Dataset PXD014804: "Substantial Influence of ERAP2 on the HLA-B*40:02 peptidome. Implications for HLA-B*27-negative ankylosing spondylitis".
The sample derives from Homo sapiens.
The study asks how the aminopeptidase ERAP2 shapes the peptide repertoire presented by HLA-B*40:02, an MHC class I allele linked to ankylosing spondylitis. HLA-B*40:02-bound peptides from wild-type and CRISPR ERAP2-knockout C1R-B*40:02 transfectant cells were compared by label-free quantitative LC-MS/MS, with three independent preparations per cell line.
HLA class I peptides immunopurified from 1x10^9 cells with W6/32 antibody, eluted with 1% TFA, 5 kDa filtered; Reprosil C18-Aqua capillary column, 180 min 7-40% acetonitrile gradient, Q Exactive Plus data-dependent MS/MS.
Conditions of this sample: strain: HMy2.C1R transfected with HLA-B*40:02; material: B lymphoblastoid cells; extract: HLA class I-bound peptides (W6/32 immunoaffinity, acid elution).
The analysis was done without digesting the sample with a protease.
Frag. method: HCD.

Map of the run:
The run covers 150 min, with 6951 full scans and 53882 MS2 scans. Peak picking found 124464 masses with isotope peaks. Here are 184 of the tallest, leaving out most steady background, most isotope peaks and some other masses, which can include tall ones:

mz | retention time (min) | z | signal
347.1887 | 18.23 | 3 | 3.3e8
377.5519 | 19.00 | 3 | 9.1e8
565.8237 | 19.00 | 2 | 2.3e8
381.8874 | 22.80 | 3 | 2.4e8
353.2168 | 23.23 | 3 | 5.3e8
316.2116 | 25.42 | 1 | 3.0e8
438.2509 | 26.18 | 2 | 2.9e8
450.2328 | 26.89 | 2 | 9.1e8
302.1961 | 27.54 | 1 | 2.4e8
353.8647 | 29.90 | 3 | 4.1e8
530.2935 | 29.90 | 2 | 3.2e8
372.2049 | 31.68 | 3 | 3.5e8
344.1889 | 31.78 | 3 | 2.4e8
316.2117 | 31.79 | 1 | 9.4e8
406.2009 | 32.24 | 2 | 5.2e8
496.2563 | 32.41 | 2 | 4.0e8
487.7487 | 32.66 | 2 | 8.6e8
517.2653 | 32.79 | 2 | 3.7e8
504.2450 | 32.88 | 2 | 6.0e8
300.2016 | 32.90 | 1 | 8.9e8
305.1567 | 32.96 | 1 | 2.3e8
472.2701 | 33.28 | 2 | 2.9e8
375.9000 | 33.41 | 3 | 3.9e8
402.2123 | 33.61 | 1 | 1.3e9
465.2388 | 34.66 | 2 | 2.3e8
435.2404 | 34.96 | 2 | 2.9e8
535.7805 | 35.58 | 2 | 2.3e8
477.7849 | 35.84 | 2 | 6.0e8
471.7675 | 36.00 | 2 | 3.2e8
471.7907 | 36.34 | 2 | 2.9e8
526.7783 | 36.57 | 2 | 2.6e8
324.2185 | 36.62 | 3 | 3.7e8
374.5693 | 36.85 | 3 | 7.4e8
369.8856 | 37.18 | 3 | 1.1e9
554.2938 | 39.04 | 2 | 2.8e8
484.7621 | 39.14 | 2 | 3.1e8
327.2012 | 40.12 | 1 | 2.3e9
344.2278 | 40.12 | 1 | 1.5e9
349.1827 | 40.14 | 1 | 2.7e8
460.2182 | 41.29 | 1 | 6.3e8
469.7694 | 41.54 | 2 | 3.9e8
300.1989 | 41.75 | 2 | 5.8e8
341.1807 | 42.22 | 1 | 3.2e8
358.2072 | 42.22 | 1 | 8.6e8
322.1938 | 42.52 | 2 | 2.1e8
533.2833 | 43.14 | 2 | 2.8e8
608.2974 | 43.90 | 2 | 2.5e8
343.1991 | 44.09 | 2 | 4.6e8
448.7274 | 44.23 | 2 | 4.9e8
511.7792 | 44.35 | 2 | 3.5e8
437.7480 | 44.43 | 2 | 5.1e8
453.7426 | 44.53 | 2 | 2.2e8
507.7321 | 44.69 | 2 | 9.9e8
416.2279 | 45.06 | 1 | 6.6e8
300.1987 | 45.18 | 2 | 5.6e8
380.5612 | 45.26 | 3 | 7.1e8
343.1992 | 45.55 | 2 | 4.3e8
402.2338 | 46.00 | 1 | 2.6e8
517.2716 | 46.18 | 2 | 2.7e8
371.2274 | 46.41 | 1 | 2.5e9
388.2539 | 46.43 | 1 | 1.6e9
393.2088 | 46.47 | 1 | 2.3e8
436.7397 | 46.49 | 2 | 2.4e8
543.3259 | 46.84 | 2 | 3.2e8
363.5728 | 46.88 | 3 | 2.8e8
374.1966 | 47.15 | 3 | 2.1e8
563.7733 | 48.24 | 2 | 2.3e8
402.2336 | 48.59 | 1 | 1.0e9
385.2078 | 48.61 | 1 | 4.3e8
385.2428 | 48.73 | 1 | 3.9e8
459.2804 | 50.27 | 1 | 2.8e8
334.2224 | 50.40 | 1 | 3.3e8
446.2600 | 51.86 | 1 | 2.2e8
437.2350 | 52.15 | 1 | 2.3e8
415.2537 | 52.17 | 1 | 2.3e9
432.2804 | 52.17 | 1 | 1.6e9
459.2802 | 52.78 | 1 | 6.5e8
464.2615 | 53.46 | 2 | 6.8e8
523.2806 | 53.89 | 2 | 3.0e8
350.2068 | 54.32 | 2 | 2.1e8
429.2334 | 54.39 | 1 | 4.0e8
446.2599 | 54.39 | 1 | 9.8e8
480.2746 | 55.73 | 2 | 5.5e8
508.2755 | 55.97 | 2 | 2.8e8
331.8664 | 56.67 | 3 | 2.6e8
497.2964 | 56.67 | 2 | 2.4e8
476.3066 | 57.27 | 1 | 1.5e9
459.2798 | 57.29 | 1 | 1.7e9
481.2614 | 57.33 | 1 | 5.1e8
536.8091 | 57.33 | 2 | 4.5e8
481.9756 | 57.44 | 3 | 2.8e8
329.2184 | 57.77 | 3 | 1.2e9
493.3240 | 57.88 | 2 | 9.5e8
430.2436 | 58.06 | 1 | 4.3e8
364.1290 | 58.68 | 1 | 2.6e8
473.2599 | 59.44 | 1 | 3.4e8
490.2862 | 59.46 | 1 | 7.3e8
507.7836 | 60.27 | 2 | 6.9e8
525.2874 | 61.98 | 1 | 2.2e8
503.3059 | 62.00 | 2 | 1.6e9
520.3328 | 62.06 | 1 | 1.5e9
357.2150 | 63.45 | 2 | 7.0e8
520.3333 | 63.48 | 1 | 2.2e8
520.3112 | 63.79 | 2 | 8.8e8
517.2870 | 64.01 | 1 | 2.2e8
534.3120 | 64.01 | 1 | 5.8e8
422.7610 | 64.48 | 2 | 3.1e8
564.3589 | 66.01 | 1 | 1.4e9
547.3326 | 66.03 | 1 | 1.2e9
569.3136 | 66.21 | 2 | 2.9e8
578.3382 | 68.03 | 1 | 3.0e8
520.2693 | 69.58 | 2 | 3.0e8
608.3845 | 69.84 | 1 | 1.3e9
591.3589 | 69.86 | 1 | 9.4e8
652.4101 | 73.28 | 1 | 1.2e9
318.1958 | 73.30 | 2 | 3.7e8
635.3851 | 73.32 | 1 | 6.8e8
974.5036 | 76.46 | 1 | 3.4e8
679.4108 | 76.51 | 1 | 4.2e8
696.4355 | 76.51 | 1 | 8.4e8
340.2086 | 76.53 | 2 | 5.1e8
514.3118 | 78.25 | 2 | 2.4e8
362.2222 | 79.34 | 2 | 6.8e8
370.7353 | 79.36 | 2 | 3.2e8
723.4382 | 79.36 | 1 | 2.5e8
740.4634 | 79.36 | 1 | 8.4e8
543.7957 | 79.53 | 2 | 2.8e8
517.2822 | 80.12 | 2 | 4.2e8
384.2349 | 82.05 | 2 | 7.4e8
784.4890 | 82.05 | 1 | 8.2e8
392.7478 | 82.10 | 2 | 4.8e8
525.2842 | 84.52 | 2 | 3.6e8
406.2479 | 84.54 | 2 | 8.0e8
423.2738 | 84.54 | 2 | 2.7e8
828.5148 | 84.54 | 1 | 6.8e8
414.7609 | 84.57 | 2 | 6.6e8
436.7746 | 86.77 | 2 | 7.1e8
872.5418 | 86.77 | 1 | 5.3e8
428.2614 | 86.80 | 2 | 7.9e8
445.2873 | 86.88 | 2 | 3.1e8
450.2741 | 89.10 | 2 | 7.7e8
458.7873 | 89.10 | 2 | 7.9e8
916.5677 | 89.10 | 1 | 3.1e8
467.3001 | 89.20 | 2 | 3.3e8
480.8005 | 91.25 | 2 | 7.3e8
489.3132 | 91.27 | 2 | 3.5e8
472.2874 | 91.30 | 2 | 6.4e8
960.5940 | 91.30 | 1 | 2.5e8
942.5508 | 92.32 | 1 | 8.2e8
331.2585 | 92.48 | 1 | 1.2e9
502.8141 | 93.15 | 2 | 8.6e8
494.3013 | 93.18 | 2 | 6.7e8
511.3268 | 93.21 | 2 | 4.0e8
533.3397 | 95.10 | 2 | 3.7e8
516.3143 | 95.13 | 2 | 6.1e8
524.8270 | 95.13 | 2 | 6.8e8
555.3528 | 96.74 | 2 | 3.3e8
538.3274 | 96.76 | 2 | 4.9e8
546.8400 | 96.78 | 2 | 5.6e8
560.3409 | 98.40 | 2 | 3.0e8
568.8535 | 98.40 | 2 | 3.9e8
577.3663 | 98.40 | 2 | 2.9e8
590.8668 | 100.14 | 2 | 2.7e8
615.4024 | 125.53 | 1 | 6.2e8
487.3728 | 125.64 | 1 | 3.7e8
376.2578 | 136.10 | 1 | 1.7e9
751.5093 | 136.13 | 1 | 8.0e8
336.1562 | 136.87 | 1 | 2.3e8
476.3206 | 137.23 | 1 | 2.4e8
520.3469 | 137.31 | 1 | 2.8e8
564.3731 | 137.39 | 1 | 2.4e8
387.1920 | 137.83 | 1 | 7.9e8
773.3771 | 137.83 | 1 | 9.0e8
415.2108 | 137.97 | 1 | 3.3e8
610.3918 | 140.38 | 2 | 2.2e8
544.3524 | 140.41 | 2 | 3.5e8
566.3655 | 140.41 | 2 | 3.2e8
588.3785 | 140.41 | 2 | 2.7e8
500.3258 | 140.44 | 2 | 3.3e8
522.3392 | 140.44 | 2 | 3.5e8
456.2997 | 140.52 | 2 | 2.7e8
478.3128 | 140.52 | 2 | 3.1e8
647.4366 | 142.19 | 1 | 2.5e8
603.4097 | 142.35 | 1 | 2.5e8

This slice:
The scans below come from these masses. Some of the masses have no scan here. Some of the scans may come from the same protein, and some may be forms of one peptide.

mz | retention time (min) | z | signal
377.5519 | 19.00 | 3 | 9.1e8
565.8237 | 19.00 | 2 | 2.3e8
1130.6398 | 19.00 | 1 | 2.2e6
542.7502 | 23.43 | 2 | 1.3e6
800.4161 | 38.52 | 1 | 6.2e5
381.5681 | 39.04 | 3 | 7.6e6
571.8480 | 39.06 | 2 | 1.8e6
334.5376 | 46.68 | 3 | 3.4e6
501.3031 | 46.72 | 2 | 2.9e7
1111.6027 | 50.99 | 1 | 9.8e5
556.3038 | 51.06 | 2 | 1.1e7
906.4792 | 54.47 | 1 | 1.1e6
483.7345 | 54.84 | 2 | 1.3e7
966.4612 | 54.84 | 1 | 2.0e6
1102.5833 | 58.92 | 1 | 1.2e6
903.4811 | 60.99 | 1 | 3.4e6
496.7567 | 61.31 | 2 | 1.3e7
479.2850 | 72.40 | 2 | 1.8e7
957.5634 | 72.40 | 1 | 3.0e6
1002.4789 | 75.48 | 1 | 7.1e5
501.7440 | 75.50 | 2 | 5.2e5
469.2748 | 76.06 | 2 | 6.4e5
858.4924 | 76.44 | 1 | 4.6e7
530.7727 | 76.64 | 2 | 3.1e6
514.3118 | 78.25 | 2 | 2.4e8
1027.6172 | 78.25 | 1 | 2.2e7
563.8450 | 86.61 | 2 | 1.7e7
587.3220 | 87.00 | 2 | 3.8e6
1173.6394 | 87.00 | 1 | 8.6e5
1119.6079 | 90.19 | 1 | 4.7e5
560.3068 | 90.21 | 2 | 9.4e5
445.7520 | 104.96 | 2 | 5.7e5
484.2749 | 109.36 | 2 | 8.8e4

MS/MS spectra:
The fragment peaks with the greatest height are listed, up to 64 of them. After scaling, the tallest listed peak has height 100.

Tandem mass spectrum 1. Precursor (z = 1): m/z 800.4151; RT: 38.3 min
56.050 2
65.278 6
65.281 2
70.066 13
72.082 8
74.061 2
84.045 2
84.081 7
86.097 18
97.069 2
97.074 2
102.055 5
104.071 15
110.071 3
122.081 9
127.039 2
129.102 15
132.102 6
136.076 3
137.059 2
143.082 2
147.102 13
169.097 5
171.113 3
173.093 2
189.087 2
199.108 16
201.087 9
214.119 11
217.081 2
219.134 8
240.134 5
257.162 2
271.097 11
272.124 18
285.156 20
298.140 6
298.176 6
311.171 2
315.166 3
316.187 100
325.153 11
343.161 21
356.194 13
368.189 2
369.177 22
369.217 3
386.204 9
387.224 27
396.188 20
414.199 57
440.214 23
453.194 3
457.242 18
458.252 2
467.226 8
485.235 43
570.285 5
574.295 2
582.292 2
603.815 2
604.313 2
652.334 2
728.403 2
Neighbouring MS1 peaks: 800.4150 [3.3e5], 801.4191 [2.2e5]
Peak identities:
imm P 70.066
imm E-H2O 84.045
imm L/I 86.097
imm E 102.055
y1 132.102
AA internal 143.082
AP internal 169.097
a2 173.093
b2 201.087
AAA internal 214.119
y2 219.134
AAP internal 240.134
b3 272.124
AAAA internal 285.156
y3-H2O 298.176
AAAP internal 311.171
a4 315.166
y3 316.187
b4-H2O 325.153
b4 343.161
y4-H2O 369.217
a5 386.204
y4 387.224
b5-H2O 396.188
b5 414.199
a6 457.242
b6-H2O 467.226
b6 485.235
b7 582.292
Sequence: AEAAAAPSL
How sure: 0.80
Runners-up: AEAAAAPTV - 0.15
From: WD repeat- and FYVE domain-containing protein 4 (WDFY4, Q6ZS81), if the peptide is right

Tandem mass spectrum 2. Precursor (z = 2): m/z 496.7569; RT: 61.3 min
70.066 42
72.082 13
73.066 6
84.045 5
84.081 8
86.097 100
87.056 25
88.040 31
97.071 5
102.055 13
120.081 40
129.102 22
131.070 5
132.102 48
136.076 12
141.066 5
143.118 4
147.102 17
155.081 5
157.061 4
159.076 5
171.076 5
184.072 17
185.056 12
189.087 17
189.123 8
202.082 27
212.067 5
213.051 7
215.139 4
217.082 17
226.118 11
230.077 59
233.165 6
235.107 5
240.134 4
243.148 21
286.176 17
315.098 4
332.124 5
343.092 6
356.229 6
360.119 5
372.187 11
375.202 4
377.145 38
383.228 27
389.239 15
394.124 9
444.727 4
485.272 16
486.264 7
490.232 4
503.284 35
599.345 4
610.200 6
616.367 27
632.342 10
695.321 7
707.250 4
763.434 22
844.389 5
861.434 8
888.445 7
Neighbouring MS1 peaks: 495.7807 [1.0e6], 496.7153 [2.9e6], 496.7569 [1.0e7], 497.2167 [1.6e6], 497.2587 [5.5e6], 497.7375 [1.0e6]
Peak identities:
imm E-H2O 84.045
imm K-NH3 84.081
imm L/I 86.097
a1 87.056
imm D 88.040
imm E 102.055
imm F 120.081
y1 132.102
a2 202.082
b2-H2O 212.067
b2-NH3 213.051
b2 230.077
INK internal 356.229
b3-NH3 360.119
NKE internal 372.187
FIN internal 375.202
b3 377.145
y3 389.239
y4-H2O 485.272
b4 490.232
y4 503.284
y5-NH3 599.345
y5 616.367
y6 763.434
b7-NH3 844.389
y7-NH3 861.434
Sequence: NDFINKEL
How sure: 0.99
From: DNA topoisomerase 2-alpha (TOP2A, P11388) (or a close relative)
Probably co-isolated: SEYDDPPGL/2 at m/z 496.72, with y2 189.123, b2 217.082, y3 286.176, y4 383.228, b5 610.200, b6 707.250

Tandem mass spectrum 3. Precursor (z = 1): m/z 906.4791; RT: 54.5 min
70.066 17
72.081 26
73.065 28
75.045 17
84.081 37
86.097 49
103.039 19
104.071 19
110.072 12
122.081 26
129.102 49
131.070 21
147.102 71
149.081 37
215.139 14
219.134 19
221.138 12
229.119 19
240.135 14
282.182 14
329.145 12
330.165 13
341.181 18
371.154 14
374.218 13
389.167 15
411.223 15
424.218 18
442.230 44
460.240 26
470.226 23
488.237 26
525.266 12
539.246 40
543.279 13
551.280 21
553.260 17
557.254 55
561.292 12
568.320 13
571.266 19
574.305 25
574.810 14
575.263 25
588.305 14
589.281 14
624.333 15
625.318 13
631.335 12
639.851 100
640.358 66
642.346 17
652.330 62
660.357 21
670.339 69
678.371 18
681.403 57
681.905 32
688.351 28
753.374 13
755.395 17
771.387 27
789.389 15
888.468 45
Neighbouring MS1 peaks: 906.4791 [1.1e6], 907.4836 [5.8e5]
Peak identities:
imm V 72.081
imm L/I 86.097
y2 219.134
b2 229.119
b3 330.165
ETGT internal 389.167
a5 460.240
b5-H2O 470.226
b5 488.237
b6-H2O 557.254
b6 575.263
y7-H2O 660.357
b7-H2O 670.339
y7 678.371
b7 688.351
b8-H2O 771.387
b8 789.389
p-H2O 888.468
Sequence: VETGTSITV
How sure: 0.99
From: Putative divalent cation/proton antiporter TMEM165 (TMEM165, Q9HC07)

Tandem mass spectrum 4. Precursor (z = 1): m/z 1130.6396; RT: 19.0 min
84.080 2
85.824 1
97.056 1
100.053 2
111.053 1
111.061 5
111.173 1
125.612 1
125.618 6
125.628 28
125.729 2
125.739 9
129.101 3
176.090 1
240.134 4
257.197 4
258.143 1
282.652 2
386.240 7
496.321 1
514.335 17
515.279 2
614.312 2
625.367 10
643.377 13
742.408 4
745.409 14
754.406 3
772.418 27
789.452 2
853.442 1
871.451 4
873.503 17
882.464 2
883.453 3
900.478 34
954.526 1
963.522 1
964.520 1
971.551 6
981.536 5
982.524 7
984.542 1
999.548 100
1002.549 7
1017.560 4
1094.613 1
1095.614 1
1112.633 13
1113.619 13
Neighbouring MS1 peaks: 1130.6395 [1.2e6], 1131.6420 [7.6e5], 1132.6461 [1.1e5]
Peak identities:
imm K-NH3 84.080
KK internal 257.197
b2 258.143
b3 386.240
b4-H2O 496.321
b4 514.335
EKKE internal 515.279
b5-H2O 625.367
b5 643.377
y6 745.409
b6-H2O 754.406
b6 772.418
y7 873.503
b7-H2O 882.464
b7-NH3 883.453
b7 900.478
a8 971.551
b8-H2O 981.536
b8-NH3 982.524
y8-H2O 984.542
b8 999.548
y8 1002.549
p-H2O 1112.633
p-NH3 1113.619
Sequence: KEKKEEQVI
How sure: 0.99
From: Small ribosomal subunit protein uS11 (RPS14, P62263)

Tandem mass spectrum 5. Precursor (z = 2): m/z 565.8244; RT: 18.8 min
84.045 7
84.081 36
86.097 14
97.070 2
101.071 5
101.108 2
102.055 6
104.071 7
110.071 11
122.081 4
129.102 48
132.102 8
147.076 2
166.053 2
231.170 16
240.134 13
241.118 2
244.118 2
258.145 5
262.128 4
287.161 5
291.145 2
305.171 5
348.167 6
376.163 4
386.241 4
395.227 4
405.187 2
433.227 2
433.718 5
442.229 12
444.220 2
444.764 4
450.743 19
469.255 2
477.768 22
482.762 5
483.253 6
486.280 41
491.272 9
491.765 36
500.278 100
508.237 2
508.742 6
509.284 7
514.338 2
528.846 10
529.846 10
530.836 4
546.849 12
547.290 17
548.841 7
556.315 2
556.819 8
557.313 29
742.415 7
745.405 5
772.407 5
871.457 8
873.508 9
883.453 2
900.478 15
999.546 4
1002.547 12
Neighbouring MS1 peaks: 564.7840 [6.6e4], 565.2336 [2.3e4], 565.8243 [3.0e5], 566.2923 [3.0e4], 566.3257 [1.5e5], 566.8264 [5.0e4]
Same neutral mass as scan 4, in a different charge state and at about the same time. The peaks in common include that scan's b2, b3, b4, b7, b8, y6, y7 and y8.
Peak identities:
imm E-H2O 84.045
imm K-NH3 84.081
imm L/I 86.097
imm Q 101.071
a1 101.108
imm E 102.055
y1 132.102
y2 231.170
b2-H2O 240.134
b2-NH3 241.118
b2 258.145
b3 386.241
b7-NH3++ 442.229
b7++ 450.743
b8-H2O++ 491.272
b8-NH3++ 491.765
b8++ 500.278
b4 514.338
p-H2O++ 556.819
p-NH3++ 557.313
y6 745.405
y7 873.508
b7-NH3 883.453
b7 900.478
b8 999.546
y8 1002.547
Sequence: KEKKEEQVI
How sure: 0.99
From: Small ribosomal subunit protein uS11 (RPS14, P62263)

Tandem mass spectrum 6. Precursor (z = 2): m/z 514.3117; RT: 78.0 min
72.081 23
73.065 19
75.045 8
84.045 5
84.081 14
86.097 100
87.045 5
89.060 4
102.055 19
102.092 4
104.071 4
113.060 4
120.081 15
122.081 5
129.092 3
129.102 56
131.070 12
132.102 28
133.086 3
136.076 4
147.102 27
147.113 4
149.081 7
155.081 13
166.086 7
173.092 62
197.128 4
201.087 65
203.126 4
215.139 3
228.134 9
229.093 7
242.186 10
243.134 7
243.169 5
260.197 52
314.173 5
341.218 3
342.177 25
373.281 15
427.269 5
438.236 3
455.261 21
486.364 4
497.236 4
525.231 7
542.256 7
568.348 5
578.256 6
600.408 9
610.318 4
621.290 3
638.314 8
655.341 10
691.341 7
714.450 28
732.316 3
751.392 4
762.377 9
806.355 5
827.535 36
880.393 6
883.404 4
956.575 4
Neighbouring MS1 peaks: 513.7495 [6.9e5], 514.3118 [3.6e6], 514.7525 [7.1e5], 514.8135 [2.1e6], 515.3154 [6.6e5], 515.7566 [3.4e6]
Peak identities:
imm E-H2O 84.045
imm K-NH3 84.081
imm L/I 86.097
imm E 102.055
y1 132.102
a2 173.092
b2 201.087
EI-CO internal 215.139
IN internal 228.134
NN internal 229.093
y2-H2O 242.186
EI internal 243.134
y2-NH3 243.169
y2 260.197
b3 314.173
NII internal 341.218
INN internal 342.177
y3 373.281
INNI internal 455.261
y4 486.364
b5-NH3 525.231
b5 542.256
y5 600.408
b6-NH3 638.314
b6 655.341
y6 714.450
b7-NH3 751.392
y7 827.535
y8 956.575
Sequence: AEINNIIKI
How sure: 0.99
From: DNA topoisomerase 2-alpha (TOP2A, P11388) (or a close relative)

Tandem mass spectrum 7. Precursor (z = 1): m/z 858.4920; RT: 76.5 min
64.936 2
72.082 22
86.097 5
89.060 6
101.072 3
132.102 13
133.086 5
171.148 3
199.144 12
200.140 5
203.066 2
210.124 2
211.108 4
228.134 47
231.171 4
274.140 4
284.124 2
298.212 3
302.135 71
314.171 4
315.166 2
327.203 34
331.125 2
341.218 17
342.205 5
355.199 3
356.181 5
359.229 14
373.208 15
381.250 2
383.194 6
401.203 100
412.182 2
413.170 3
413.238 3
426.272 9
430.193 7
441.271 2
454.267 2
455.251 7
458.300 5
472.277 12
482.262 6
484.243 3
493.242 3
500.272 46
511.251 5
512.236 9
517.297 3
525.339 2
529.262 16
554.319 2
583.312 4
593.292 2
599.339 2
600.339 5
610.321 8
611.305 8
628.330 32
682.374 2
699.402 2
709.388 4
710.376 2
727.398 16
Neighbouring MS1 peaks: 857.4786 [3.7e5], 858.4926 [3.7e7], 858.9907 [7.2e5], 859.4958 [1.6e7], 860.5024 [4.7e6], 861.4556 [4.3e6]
Peak identities:
imm V 72.082
imm L/I 86.097
imm Q 101.072
y1 132.102
VV-CO internal 171.148
VV internal 199.144
VQ-CO internal 200.140
b2 203.066
VQ internal 228.134
y2 231.171
a3 274.140
VVV internal 298.212
b3 302.135
DVV internal 314.171
VVQ internal 327.203
y3-H2O 341.218
y3 359.229
a4 373.208
b4-H2O 383.194
b4 401.203
DVVV internal 413.238
VVVQ internal 426.272
y4-NH3 441.271
y4 458.300
a5 472.277
b5-H2O 482.262
b5 500.272
a6 600.339
b6-H2O 610.321
b6-NH3 611.305
b6 628.330
a7 699.402
b7-H2O 709.388
b7-NH3 710.376
b7 727.398
Sequence: SDVVVQVL
How sure: 0.99
From: Nucleolar GTP-binding protein 2 (GNL2, Q13823)

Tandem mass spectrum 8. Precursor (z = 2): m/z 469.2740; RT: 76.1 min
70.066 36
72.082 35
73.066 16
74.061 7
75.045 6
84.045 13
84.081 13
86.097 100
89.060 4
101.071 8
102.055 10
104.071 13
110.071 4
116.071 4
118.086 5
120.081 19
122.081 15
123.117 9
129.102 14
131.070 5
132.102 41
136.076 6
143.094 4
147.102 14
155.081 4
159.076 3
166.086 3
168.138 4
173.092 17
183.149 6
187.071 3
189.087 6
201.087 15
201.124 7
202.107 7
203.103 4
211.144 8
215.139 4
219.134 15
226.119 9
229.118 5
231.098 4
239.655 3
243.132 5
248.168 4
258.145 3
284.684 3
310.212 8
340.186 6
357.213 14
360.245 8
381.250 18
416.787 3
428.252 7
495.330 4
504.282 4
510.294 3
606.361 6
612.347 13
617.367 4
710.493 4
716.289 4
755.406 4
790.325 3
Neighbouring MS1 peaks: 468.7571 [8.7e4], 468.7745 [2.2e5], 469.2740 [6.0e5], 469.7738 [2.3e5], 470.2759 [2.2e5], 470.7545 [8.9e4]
Peak identities:
imm P 70.066
imm V 72.082
imm E-H2O 84.045
imm L/I 86.097
imm Q 101.071
imm E 102.055
y1 132.102
a2 173.092
PL-CO internal 183.149
b2 201.087
PL internal 211.144
PQ internal 226.119
y2-NH3 243.132
PLV internal 310.212
y3-NH3 340.186
y3 357.213
PLVA internal 381.250
y4 428.252
b5 510.294
PLVAPQ internal 606.361
Sequence: AEPLVAPQL
How sure: 0.95
From: Nucleolar GTP-binding protein 2 (GNL2, Q13823)

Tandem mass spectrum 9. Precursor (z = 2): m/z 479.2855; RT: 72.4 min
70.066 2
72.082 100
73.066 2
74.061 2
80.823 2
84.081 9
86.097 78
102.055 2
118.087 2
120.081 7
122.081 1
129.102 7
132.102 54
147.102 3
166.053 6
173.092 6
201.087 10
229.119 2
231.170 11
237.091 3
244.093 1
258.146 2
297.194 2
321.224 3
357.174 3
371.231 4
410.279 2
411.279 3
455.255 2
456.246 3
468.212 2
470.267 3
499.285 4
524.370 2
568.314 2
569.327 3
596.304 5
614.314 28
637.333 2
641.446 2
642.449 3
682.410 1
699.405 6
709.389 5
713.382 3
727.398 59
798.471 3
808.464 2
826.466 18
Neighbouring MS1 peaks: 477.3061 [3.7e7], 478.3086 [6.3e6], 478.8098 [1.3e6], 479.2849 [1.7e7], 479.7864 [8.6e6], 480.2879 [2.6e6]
Peak identities:
imm V 72.082
imm K-NH3 84.081
imm L/I 86.097
imm E 102.055
y1 132.102
DL internal 229.119
y2 231.170
GAD internal 244.093
b2 258.146
IGAD internal 357.174
b3 371.231
b5 499.285
y6-H2O 569.327
b6-H2O 596.304
b6 614.314
y7-H2O 682.410
a7 699.405
b7-H2O 709.389
b7 727.398
a8 798.471
b8 826.466
Sequence: KEIGADLVL
How sure: 0.99
From: Sorbitol dehydrogenase (SORD, Q00796)

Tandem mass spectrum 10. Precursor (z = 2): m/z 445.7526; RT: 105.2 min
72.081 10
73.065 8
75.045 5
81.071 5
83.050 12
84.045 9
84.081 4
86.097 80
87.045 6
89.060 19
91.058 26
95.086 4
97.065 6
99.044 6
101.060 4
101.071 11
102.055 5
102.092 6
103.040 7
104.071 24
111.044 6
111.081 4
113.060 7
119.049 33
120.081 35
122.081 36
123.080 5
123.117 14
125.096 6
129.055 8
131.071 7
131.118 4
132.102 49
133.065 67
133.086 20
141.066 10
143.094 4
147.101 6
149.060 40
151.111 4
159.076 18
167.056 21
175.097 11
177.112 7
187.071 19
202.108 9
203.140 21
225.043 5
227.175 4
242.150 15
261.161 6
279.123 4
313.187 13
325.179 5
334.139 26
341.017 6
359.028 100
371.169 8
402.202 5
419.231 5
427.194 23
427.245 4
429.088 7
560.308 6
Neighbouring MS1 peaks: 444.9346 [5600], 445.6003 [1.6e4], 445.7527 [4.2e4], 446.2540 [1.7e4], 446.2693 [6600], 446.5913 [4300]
Peak identities:
imm E-H2O 84.045
imm L/I 86.097
imm Q 101.071
imm E 102.055
imm F 120.081
y1 132.102
a2 159.076
b2 187.071
y2 203.140
y3-H2O 313.187
b3 334.139
b5 560.308
Sequence: GEFLLQAL
How sure: 0.75
From: Aryl hydrocarbon receptor (AHR, P35869), if the peptide is right

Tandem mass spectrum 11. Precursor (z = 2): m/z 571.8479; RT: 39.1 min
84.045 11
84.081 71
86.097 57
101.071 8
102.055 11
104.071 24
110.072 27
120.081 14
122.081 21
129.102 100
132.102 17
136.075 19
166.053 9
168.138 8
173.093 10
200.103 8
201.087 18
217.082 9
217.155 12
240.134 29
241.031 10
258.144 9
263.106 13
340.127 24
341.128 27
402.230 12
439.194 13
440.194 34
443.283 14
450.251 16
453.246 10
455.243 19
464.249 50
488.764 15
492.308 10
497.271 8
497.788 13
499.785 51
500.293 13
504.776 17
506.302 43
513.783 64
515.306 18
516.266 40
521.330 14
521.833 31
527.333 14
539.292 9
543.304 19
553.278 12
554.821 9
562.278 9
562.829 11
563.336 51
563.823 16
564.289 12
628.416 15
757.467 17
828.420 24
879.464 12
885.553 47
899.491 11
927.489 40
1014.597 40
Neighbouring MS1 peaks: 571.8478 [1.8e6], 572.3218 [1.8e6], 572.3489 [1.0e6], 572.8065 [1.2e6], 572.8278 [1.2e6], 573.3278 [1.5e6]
Peak identities:
imm E-H2O 84.045
imm K-NH3 84.081
imm L/I 86.097
imm E 102.055
y1 132.102
b2-H2O 240.134
b2 258.144
y7++ 443.283
b4-H2O 497.271
b8-NH3++ 497.788
b8++ 506.302
p-NH3++ 563.336
y5 628.416
y7 885.553
y8 1014.597
Sequence: KEKENRLLL
How sure: 0.99
From: Zinc finger CCHC domain-containing protein 10 (ZCCHC10, Q8TBK6)

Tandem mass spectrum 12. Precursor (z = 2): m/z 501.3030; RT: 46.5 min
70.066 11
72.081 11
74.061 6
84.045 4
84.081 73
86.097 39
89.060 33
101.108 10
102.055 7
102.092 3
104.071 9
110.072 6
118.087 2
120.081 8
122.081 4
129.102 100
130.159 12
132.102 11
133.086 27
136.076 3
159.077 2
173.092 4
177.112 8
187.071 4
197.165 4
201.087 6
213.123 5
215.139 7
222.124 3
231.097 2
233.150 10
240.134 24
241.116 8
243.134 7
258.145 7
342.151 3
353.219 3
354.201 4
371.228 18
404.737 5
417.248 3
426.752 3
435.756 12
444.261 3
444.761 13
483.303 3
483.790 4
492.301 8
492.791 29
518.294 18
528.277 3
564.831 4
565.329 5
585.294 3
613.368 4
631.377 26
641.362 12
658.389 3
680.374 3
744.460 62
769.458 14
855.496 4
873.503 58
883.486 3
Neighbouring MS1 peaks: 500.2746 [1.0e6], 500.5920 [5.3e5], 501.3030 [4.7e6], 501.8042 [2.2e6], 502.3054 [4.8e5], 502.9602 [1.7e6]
Peak identities:
imm T 74.061
imm E-H2O 84.045
imm K-NH3 84.081
imm L/I 86.097
a1 101.108
imm E 102.055
y1-H2O 129.102
b4-NH3++ 213.123
b2-H2O 240.134
b2-NH3 241.116
b2 258.145
b3-H2O 353.219
b3-NH3 354.201
b3 371.228
p-H2O++ 492.301
p-NH3++ 492.791
y6-H2O 613.368
y6 631.377
b6 641.362
y7 744.460
b8 855.496
y8 873.503
Sequence: KELAAQTIK
How sure: 0.95
From: Inter-alpha-trypsin inhibitor heavy chain H1 (ITIH1, P19827)

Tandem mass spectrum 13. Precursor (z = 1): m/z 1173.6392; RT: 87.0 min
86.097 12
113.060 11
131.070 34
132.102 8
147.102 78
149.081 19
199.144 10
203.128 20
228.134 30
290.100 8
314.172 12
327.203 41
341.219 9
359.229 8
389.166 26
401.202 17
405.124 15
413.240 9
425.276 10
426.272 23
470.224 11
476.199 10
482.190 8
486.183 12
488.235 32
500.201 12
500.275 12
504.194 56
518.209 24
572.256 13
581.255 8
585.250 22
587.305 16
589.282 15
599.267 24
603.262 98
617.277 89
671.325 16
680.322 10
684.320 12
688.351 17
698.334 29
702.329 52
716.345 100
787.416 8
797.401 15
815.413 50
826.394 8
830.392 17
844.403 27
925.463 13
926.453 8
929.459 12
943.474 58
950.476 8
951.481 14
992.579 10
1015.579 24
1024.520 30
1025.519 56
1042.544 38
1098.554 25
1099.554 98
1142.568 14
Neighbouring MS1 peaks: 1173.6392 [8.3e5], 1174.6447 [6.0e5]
Against scan 7, this peptide measures about 315.15 Da heavier. Shared peaks include scan 7's y1 and y3. Shifted by that mass: that scan's b2 to 518.209 (b5 here), b3 to 617.277 (b6 here), b4 to 716.345 (b7 here), b5 to 815.413 (b8 here), b6 to 943.474 (b9 here).
Peak identities:
imm L/I 86.097
y1 132.102
DSS internal 290.100
DVV internal 314.172
VVQ internal 327.203
y3-H2O 341.219
y3 359.229
SSDV internal 389.166
SDVV internal 401.202
DSSD internal 405.124
DVVV internal 413.240
VVVQ internal 426.272
b5-H2O 500.201
b5 518.209
a6 589.282
b6-H2O 599.267
b6 617.277
a7 688.351
b7-H2O 698.334
b7 716.345
a8 787.416
b8-H2O 797.401
b8 815.413
b9-H2O 925.463
b9-NH3 926.453
b9 943.474
b10-NH3 1025.519
b10 1042.544
Sequence: IDSSDVVVQVL
How sure: 0.98
From: Nucleolar GTP-binding protein 2 (GNL2, Q13823)

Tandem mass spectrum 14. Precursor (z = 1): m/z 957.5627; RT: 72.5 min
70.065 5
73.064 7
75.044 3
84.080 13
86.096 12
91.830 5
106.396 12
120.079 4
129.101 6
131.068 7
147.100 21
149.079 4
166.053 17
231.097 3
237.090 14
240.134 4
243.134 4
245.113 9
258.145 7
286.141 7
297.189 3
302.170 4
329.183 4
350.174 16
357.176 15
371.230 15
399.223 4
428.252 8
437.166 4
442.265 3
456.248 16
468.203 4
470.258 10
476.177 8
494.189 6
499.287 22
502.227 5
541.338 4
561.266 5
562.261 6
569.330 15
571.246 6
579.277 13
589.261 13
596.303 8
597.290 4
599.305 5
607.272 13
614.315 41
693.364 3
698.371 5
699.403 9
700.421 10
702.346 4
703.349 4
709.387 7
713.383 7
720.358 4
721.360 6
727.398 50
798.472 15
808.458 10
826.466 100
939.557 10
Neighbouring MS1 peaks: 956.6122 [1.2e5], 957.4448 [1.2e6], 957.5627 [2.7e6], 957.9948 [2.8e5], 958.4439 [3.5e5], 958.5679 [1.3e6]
The same neutral mass as scan 9, in a different charge state and at about the same time. The peaks in common include that scan's b2, b3, b5, b6, b7 and b8.
Peak identities:
imm K-NH3 84.080
imm L/I 86.096
EI internal 243.134
b2 258.145
IGAD internal 357.176
b3 371.230
ADLV internal 399.223
b4 428.252
b5 499.287
y6-H2O 569.330
b6-H2O 596.303
b6-NH3 597.290
b6 614.315
a7 699.403
y7 700.421
b7-H2O 709.387
b7 727.398
a8 798.472
b8-H2O 808.458
b8 826.466
p-H2O 939.557
Sequence: KEIGADLVL
How sure: 0.99
From: Sorbitol dehydrogenase (SORD, Q00796)

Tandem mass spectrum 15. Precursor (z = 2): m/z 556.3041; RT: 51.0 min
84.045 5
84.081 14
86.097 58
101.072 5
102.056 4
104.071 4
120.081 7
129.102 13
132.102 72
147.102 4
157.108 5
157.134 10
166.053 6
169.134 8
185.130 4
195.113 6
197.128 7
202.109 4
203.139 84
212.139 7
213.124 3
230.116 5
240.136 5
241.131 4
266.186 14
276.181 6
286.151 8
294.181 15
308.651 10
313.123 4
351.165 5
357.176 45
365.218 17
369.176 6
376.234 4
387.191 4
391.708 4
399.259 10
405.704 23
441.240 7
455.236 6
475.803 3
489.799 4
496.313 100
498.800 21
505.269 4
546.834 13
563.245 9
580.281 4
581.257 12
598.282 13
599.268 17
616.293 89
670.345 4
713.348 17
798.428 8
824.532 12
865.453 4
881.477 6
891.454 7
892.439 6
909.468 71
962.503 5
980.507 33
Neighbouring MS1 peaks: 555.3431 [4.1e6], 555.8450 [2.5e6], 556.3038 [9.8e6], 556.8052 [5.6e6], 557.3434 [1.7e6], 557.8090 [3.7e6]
Peak identities:
imm E-H2O 84.045
imm K-NH3 84.081
imm L/I 86.097
imm Q 101.072
imm E 102.056
y1 132.102
PV-CO internal 169.134
y2-H2O 185.130
PP internal 195.113
PV internal 197.128
y2 203.139
TQ internal 230.116
b2-H2O 240.136
PPV internal 294.181
b5++ 308.651
b6++ 357.176
PPVA internal 365.218
b3-H2O 369.176
b3 387.191
y4 399.259
b7++ 405.704
b8++ 455.236
y5 496.313
b5-H2O 598.282
b5-NH3 599.268
b5 616.293
b6 713.348
a8 881.477
b8-H2O 891.454
b8-NH3 892.439
b8 909.468
b9-H2O 962.503
b9 980.507
Sequence: KEETQPPVAL
How sure: 0.99
From: SERPINE1 mRNA-binding protein 1 (SERBP1, Q8NC51)

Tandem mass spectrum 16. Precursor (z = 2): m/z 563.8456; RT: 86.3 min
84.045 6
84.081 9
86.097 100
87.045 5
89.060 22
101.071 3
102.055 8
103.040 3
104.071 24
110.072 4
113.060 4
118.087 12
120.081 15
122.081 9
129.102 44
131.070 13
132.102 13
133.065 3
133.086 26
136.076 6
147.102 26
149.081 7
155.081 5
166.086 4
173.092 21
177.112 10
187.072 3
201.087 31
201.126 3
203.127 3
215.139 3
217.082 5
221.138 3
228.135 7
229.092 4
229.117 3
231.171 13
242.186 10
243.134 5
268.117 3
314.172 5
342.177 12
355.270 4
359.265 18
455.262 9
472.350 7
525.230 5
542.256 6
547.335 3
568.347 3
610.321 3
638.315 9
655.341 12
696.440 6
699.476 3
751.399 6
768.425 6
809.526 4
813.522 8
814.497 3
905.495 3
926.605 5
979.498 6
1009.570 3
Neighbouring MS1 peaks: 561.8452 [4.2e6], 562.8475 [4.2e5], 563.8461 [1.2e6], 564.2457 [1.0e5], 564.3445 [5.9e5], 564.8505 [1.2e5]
Compared with scan 6, this peptide measures about 99.07 Da heavier. Recurring here: that scan's b2, b3, b5 and b6. Shifted by that mass: that scan's y1 to 231.171 (y2 here), y2 to 359.265 (y3 here), y3 to 472.350 (y4 here), y5 to 699.476 (y6 here), y6 to 813.522 (y7 here).
Peak identities:
imm E-H2O 84.045
imm K-NH3 84.081
imm L/I 86.097
imm E 102.055
y1 118.087
a2 173.092
b2 201.087
EI-CO internal 215.139
IN internal 228.135
NN internal 229.092
y2 231.171
IK internal 242.186
EI internal 243.134
b3 314.172
INN internal 342.177
IIK internal 355.270
y3 359.265
INNI internal 455.262
y4 472.350
b5-NH3 525.230
b5 542.256
b6-NH3 638.315
b6 655.341
y6 699.476
b7-NH3 751.399
b7 768.425
y7 813.522
y8 926.605
Sequence: AEINNIIKIV
How sure: 0.99
From: DNA topoisomerase 2-alpha (TOP2A, P11388) (or a close relative)

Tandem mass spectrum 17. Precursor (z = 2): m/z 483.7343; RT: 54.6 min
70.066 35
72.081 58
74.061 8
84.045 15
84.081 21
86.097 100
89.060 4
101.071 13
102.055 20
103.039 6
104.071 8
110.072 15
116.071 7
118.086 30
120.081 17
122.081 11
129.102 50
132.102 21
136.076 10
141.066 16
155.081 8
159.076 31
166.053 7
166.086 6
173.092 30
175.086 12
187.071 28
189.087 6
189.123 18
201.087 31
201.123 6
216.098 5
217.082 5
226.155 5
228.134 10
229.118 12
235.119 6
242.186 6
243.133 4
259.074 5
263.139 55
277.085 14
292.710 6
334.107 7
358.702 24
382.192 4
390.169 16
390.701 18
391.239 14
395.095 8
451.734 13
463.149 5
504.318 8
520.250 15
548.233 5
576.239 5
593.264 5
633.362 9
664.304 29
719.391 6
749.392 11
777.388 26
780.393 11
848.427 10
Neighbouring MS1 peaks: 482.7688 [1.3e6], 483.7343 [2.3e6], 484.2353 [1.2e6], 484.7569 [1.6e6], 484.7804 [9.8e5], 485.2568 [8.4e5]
Peak identities:
imm P 70.066
imm E-H2O 84.045
imm K-NH3 84.081
imm L/I 86.097
imm E 102.055
imm F 120.081
a2 159.076
y1 166.086
b2 187.071
y2 263.139
b3 334.107
y6-CH4SO++ 358.702
y6-NH3++ 382.192
M[+15.9949]EL internal 390.169
y6++ 390.701
p-CH4SO++ 451.734
b4 463.149
y4 504.318
b5 576.239
y5 633.362
y6 780.393
Sequence: GEM[+15.9949]ELKPF
How sure: 0.99
From: DNA topoisomerase 2-alpha (TOP2A, P11388)

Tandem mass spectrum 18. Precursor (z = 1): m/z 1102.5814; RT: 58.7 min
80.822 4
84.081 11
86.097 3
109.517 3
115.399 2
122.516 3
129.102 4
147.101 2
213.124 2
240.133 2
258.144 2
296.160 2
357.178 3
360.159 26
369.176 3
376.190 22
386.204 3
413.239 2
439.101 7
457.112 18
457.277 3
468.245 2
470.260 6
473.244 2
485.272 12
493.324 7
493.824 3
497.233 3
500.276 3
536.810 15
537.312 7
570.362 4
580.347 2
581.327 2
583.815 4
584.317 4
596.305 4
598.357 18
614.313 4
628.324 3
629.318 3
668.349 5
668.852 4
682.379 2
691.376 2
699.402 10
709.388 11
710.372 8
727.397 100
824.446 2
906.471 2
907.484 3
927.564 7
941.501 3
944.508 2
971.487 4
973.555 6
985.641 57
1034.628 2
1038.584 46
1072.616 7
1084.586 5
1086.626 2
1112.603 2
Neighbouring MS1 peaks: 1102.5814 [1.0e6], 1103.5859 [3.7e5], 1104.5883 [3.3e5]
Peak identities:
imm K-NH3 84.081
imm L/I 86.097
b2 258.144
EQV internal 357.178
y3 376.190
b3 386.204
a4 457.277
b4-NH3 468.245
EQVL internal 470.260
b4 485.272
a5 570.362
b5-H2O 580.347
b5-NH3 581.327
b5 598.357
a6 699.402
b6-H2O 709.388
b6-NH3 710.372
b6 727.397
b7 824.446
b8-CH4SO 907.484
b8 971.487
p-CH4SO 1038.584
Sequence: KEQVLEPM[+15.9949]L
How sure: 0.99
From: DNA topoisomerase 2-alpha (TOP2A, P11388) (or a close relative)

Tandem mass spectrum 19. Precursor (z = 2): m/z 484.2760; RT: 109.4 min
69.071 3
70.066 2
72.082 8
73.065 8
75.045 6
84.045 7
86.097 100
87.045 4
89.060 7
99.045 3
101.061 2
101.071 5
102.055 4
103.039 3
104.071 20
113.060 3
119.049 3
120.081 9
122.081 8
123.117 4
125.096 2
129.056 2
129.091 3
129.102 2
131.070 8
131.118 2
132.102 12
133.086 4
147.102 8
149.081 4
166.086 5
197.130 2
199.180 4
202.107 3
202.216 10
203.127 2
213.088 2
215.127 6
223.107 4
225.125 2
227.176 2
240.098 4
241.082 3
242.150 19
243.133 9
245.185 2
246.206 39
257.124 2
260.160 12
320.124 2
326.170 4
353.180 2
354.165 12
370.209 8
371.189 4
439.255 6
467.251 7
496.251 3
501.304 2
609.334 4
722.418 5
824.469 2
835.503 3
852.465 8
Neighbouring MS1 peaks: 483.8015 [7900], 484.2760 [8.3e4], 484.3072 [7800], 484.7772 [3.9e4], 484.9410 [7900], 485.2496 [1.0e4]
Peak identities:
a1 84.045
imm L/I 86.097
imm Q 101.071
imm E 102.055
y1 132.102
a2 213.088
b2 241.082
y2-H2O 242.150
y2-NH3 243.133
y2 260.160
a3 326.170
b3 354.165
y3-H2O 370.209
y3-NH3 371.189
a4 439.255
b4 467.251
y4 501.304
Sequence: [-17.0265]-QELLLQQI
How sure: 0.55
Runners-up: [-17.0265]-QELILQQI - 0.35
From: Transcription factor Dp-2 (TFDP2, Q14188) (or a close relative)

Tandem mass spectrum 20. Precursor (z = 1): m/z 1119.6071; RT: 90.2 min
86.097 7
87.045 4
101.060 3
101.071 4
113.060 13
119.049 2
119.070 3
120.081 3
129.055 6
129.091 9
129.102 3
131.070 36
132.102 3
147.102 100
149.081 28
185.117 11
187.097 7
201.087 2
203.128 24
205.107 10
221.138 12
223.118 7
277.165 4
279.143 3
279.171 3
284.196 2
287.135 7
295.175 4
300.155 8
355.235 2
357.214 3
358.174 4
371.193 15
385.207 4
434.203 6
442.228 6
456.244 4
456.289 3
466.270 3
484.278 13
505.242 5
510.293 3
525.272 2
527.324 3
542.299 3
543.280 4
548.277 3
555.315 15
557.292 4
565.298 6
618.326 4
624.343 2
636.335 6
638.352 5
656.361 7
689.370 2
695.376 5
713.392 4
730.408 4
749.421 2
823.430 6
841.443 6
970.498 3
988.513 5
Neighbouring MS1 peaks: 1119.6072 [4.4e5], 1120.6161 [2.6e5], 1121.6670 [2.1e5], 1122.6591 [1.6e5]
Peak identities:
imm L/I 86.097
imm Q 101.071
imm F 120.081
y1 132.102
b2 201.087
y2 279.171
VAL internal 284.196
TGQ internal 287.135
b3 300.155
VALA internal 355.235
ALAT internal 357.214
ATGQ internal 358.174
b4 371.193
TGQF internal 434.203
b5-H2O 466.270
b5 484.278
y5-NH3 548.277
b6 555.315
y5 565.298
y6-H2O 618.326
y6 636.335
b7-H2O 638.352
b7 656.361
b8-H2O 695.376
b8 713.392
y7 749.421
b9-H2O 823.430
b9 841.443
b10-H2O 970.498
b10 988.513
Sequence: AEVALATGQFL
How sure: 0.99
From: Transcription factor Dp-2 (TFDP2, Q14188)

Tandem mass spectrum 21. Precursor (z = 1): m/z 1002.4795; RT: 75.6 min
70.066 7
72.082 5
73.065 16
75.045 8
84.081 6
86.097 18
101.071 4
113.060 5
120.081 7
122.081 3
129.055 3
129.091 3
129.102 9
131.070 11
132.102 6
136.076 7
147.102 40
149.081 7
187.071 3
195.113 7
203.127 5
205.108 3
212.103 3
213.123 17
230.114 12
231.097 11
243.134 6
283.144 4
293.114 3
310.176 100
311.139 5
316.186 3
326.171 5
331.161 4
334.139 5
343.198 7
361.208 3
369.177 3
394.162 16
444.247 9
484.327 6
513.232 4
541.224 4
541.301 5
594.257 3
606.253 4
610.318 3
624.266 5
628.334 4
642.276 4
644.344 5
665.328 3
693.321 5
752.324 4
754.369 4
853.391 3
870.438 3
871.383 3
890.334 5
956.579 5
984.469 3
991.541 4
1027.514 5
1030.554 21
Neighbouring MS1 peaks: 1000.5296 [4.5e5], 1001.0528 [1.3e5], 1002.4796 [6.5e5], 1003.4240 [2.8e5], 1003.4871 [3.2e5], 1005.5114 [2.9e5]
Peak identities:
imm L/I 86.097
imm Q 101.071
imm F 120.081
y1 132.102
imm Y 136.076
b2 231.097
TQT internal 331.161
y3-H2O 343.198
y3 361.208
b3 394.162
y4-H2O 444.247
a4 513.232
b4 541.224
b5-H2O 624.266
b5 642.276
b6-H2O 752.324
y6-H2O 754.369
b7 871.383
p-H2O 984.469
Sequence: TEYFTQTL
How sure: 0.99
From: Guanine nucleotide exchange protein SMCR8 (SMCR8, Q8TEV9)

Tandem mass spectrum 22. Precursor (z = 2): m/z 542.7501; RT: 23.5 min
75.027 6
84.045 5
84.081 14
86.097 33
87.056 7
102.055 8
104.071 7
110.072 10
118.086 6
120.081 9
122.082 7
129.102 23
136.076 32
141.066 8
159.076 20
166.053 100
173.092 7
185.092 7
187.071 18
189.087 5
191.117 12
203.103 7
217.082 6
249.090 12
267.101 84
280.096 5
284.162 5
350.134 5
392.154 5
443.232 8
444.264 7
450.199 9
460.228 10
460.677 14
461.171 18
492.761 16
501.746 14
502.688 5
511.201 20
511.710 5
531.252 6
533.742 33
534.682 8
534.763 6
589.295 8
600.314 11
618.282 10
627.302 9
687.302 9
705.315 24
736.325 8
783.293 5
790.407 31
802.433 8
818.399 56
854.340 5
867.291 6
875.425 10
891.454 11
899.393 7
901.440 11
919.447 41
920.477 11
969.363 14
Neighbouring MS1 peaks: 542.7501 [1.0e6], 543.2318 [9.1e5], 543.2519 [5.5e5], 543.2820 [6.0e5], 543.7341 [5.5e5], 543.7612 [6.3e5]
Peak identities:
imm E-H2O 84.045
imm L/I 86.097
imm E 102.055
SA-H2O internal 141.066
SA internal 159.076
y1 166.053
ES-CO internal 189.087
y2-CH4SO 203.103
ES internal 217.082
y2-H2O 249.090
y2 267.101
b9++ 460.228
b5 531.252
p-H2O++ 533.742
b6 618.282
b7-H2O 687.302
b7 705.315
a8 790.407
b8 818.399
a9 891.454
b9-H2O 901.440
b9 919.447
Sequence: RESSASSLTM[+15.9949]
How sure: 0.99
From: S-adenosyl-L-methionine-dependent tRNA 4-demethylwyosine synthase TYW1B (TYW1B, Q6NUM6)
Probably co-isolated: GEYM[+15.9949]DKNNV/2 at m/z 543.23, with y1 118.086, b2 187.071, b3 350.134, y5 589.295, y6 736.325, b7 854.340, y7 899.393

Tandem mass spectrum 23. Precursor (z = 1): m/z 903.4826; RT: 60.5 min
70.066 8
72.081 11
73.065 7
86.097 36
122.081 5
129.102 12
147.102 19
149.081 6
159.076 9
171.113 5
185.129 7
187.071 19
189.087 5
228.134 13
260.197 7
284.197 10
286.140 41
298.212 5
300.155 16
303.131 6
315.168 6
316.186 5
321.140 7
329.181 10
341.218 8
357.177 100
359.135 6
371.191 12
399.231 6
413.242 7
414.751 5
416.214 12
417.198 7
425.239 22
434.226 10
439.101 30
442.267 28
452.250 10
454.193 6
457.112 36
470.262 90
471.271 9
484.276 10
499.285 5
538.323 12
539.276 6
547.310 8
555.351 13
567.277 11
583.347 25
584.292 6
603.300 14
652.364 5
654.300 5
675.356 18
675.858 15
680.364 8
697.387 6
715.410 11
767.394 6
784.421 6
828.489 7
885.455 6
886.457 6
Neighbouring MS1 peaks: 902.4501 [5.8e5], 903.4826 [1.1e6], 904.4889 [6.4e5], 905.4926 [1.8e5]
Peak identities:
imm V 72.081
imm L/I 86.097
a2 159.076
VA internal 171.113
AI internal 185.129
b2 187.071
y2-H2O 189.087
LN internal 228.134
VAI internal 284.197
b3 286.140
AIL internal 298.212
EVA internal 300.155
y3-H2O 303.131
LNS internal 315.168
y3 321.140
a4 329.181
ILN internal 341.218
b4 357.177
EVAI internal 413.242
y4-H2O 416.214
y4-NH3 417.198
y4 434.226
a5 442.267
b5-H2O 452.250
b5 470.262
y5 547.310
a6 555.351
b6 583.347
b7-NH3 680.364
b7 697.387
b8-NH3 767.394
b8 784.421
p-NH3 886.457
Sequence: GEVAILNST
How sure: 0.99
From: DNA topoisomerase 2-alpha (TOP2A, P11388)

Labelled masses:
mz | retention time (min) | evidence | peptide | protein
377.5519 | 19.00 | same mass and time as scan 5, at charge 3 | KEKKEEQVI | RPS14
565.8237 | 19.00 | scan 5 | KEKKEEQVI | RPS14
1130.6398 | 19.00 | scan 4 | KEKKEEQVI | RPS14
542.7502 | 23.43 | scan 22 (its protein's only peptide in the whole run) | RESSASSLTM[+15.9949] | TYW1B (rests on one peptide)
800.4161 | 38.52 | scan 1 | AEAAAAPSL (uncertain) | WDFY4, if the peptide is right
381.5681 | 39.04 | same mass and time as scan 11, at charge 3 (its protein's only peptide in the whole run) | KEKENRLLL | ZCCHC10 (rests on one peptide)
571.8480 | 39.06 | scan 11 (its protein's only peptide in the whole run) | KEKENRLLL | ZCCHC10 (rests on one peptide)
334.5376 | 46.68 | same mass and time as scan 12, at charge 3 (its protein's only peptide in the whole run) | KELAAQTIK | ITIH1 (rests on one peptide)
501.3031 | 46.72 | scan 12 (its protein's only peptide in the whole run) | KELAAQTIK | ITIH1 (rests on one peptide)
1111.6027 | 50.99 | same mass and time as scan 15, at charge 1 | KEETQPPVAL | SERBP1
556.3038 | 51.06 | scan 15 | KEETQPPVAL | SERBP1
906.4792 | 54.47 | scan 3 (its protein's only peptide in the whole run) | VETGTSITV | TMEM165 (rests on one peptide)
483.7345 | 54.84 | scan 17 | GEM[+15.9949]ELKPF | TOP2A
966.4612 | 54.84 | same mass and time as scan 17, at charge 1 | GEM[+15.9949]ELKPF | TOP2A
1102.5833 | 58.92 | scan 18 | KEQVLEPM[+15.9949]L | TOP2A (or a close relative)
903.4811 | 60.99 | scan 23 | GEVAILNST | TOP2A
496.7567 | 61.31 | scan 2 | NDFINKEL | TOP2A (or a close relative)
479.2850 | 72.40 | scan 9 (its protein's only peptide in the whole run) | KEIGADLVL | SORD (rests on one peptide)
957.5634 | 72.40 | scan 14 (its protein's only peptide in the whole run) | KEIGADLVL | SORD (rests on one peptide)
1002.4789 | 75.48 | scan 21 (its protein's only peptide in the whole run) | TEYFTQTL | SMCR8 (rests on one peptide)
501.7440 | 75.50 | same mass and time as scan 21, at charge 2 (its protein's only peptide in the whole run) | TEYFTQTL | SMCR8 (rests on one peptide)
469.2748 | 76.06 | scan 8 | AEPLVAPQL | GNL2
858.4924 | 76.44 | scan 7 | SDVVVQVL | GNL2
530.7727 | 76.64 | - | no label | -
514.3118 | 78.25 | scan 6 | AEINNIIKI | TOP2A (or a close relative)
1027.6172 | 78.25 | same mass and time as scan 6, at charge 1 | AEINNIIKI | TOP2A (or a close relative)
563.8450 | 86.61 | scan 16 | AEINNIIKIV | TOP2A (or a close relative)
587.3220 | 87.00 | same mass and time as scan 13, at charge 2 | IDSSDVVVQVL | GNL2
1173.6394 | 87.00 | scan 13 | IDSSDVVVQVL | GNL2
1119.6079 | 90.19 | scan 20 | AEVALATGQFL | TFDP2
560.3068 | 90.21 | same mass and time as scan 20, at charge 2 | AEVALATGQFL | TFDP2
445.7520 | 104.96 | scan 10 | GEFLLQAL (uncertain) | AHR, if the peptide is right
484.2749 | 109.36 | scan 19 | [-17.0265]-QELLLQQI (I or L uncertain) | TFDP2 (or a close relative)

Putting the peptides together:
- Scans 2, 6, 16, 17, 18 and 23: 6 peptides of DNA topoisomerase 2-alpha (TOP2A, P11388). These scans cover residues 202-209, 505-514, 696-703, 911-919 and 936-944 of its 1531 residues. 4 of the peptides could also come from a close relative.
- Scans 7, 8 and 13: 3 peptides of Nucleolar GTP-binding protein 2 (GNL2, Q13823). These scans cover residues 214-224 and 465-473 of its 731 residues.
- Scans 19 and 20: 2 peptides of Transcription factor Dp-2 (TFDP2, Q14188). These scans cover residues 239-246 and 395-405 of its 446 residues. 1 of the peptides could also come from a close relative.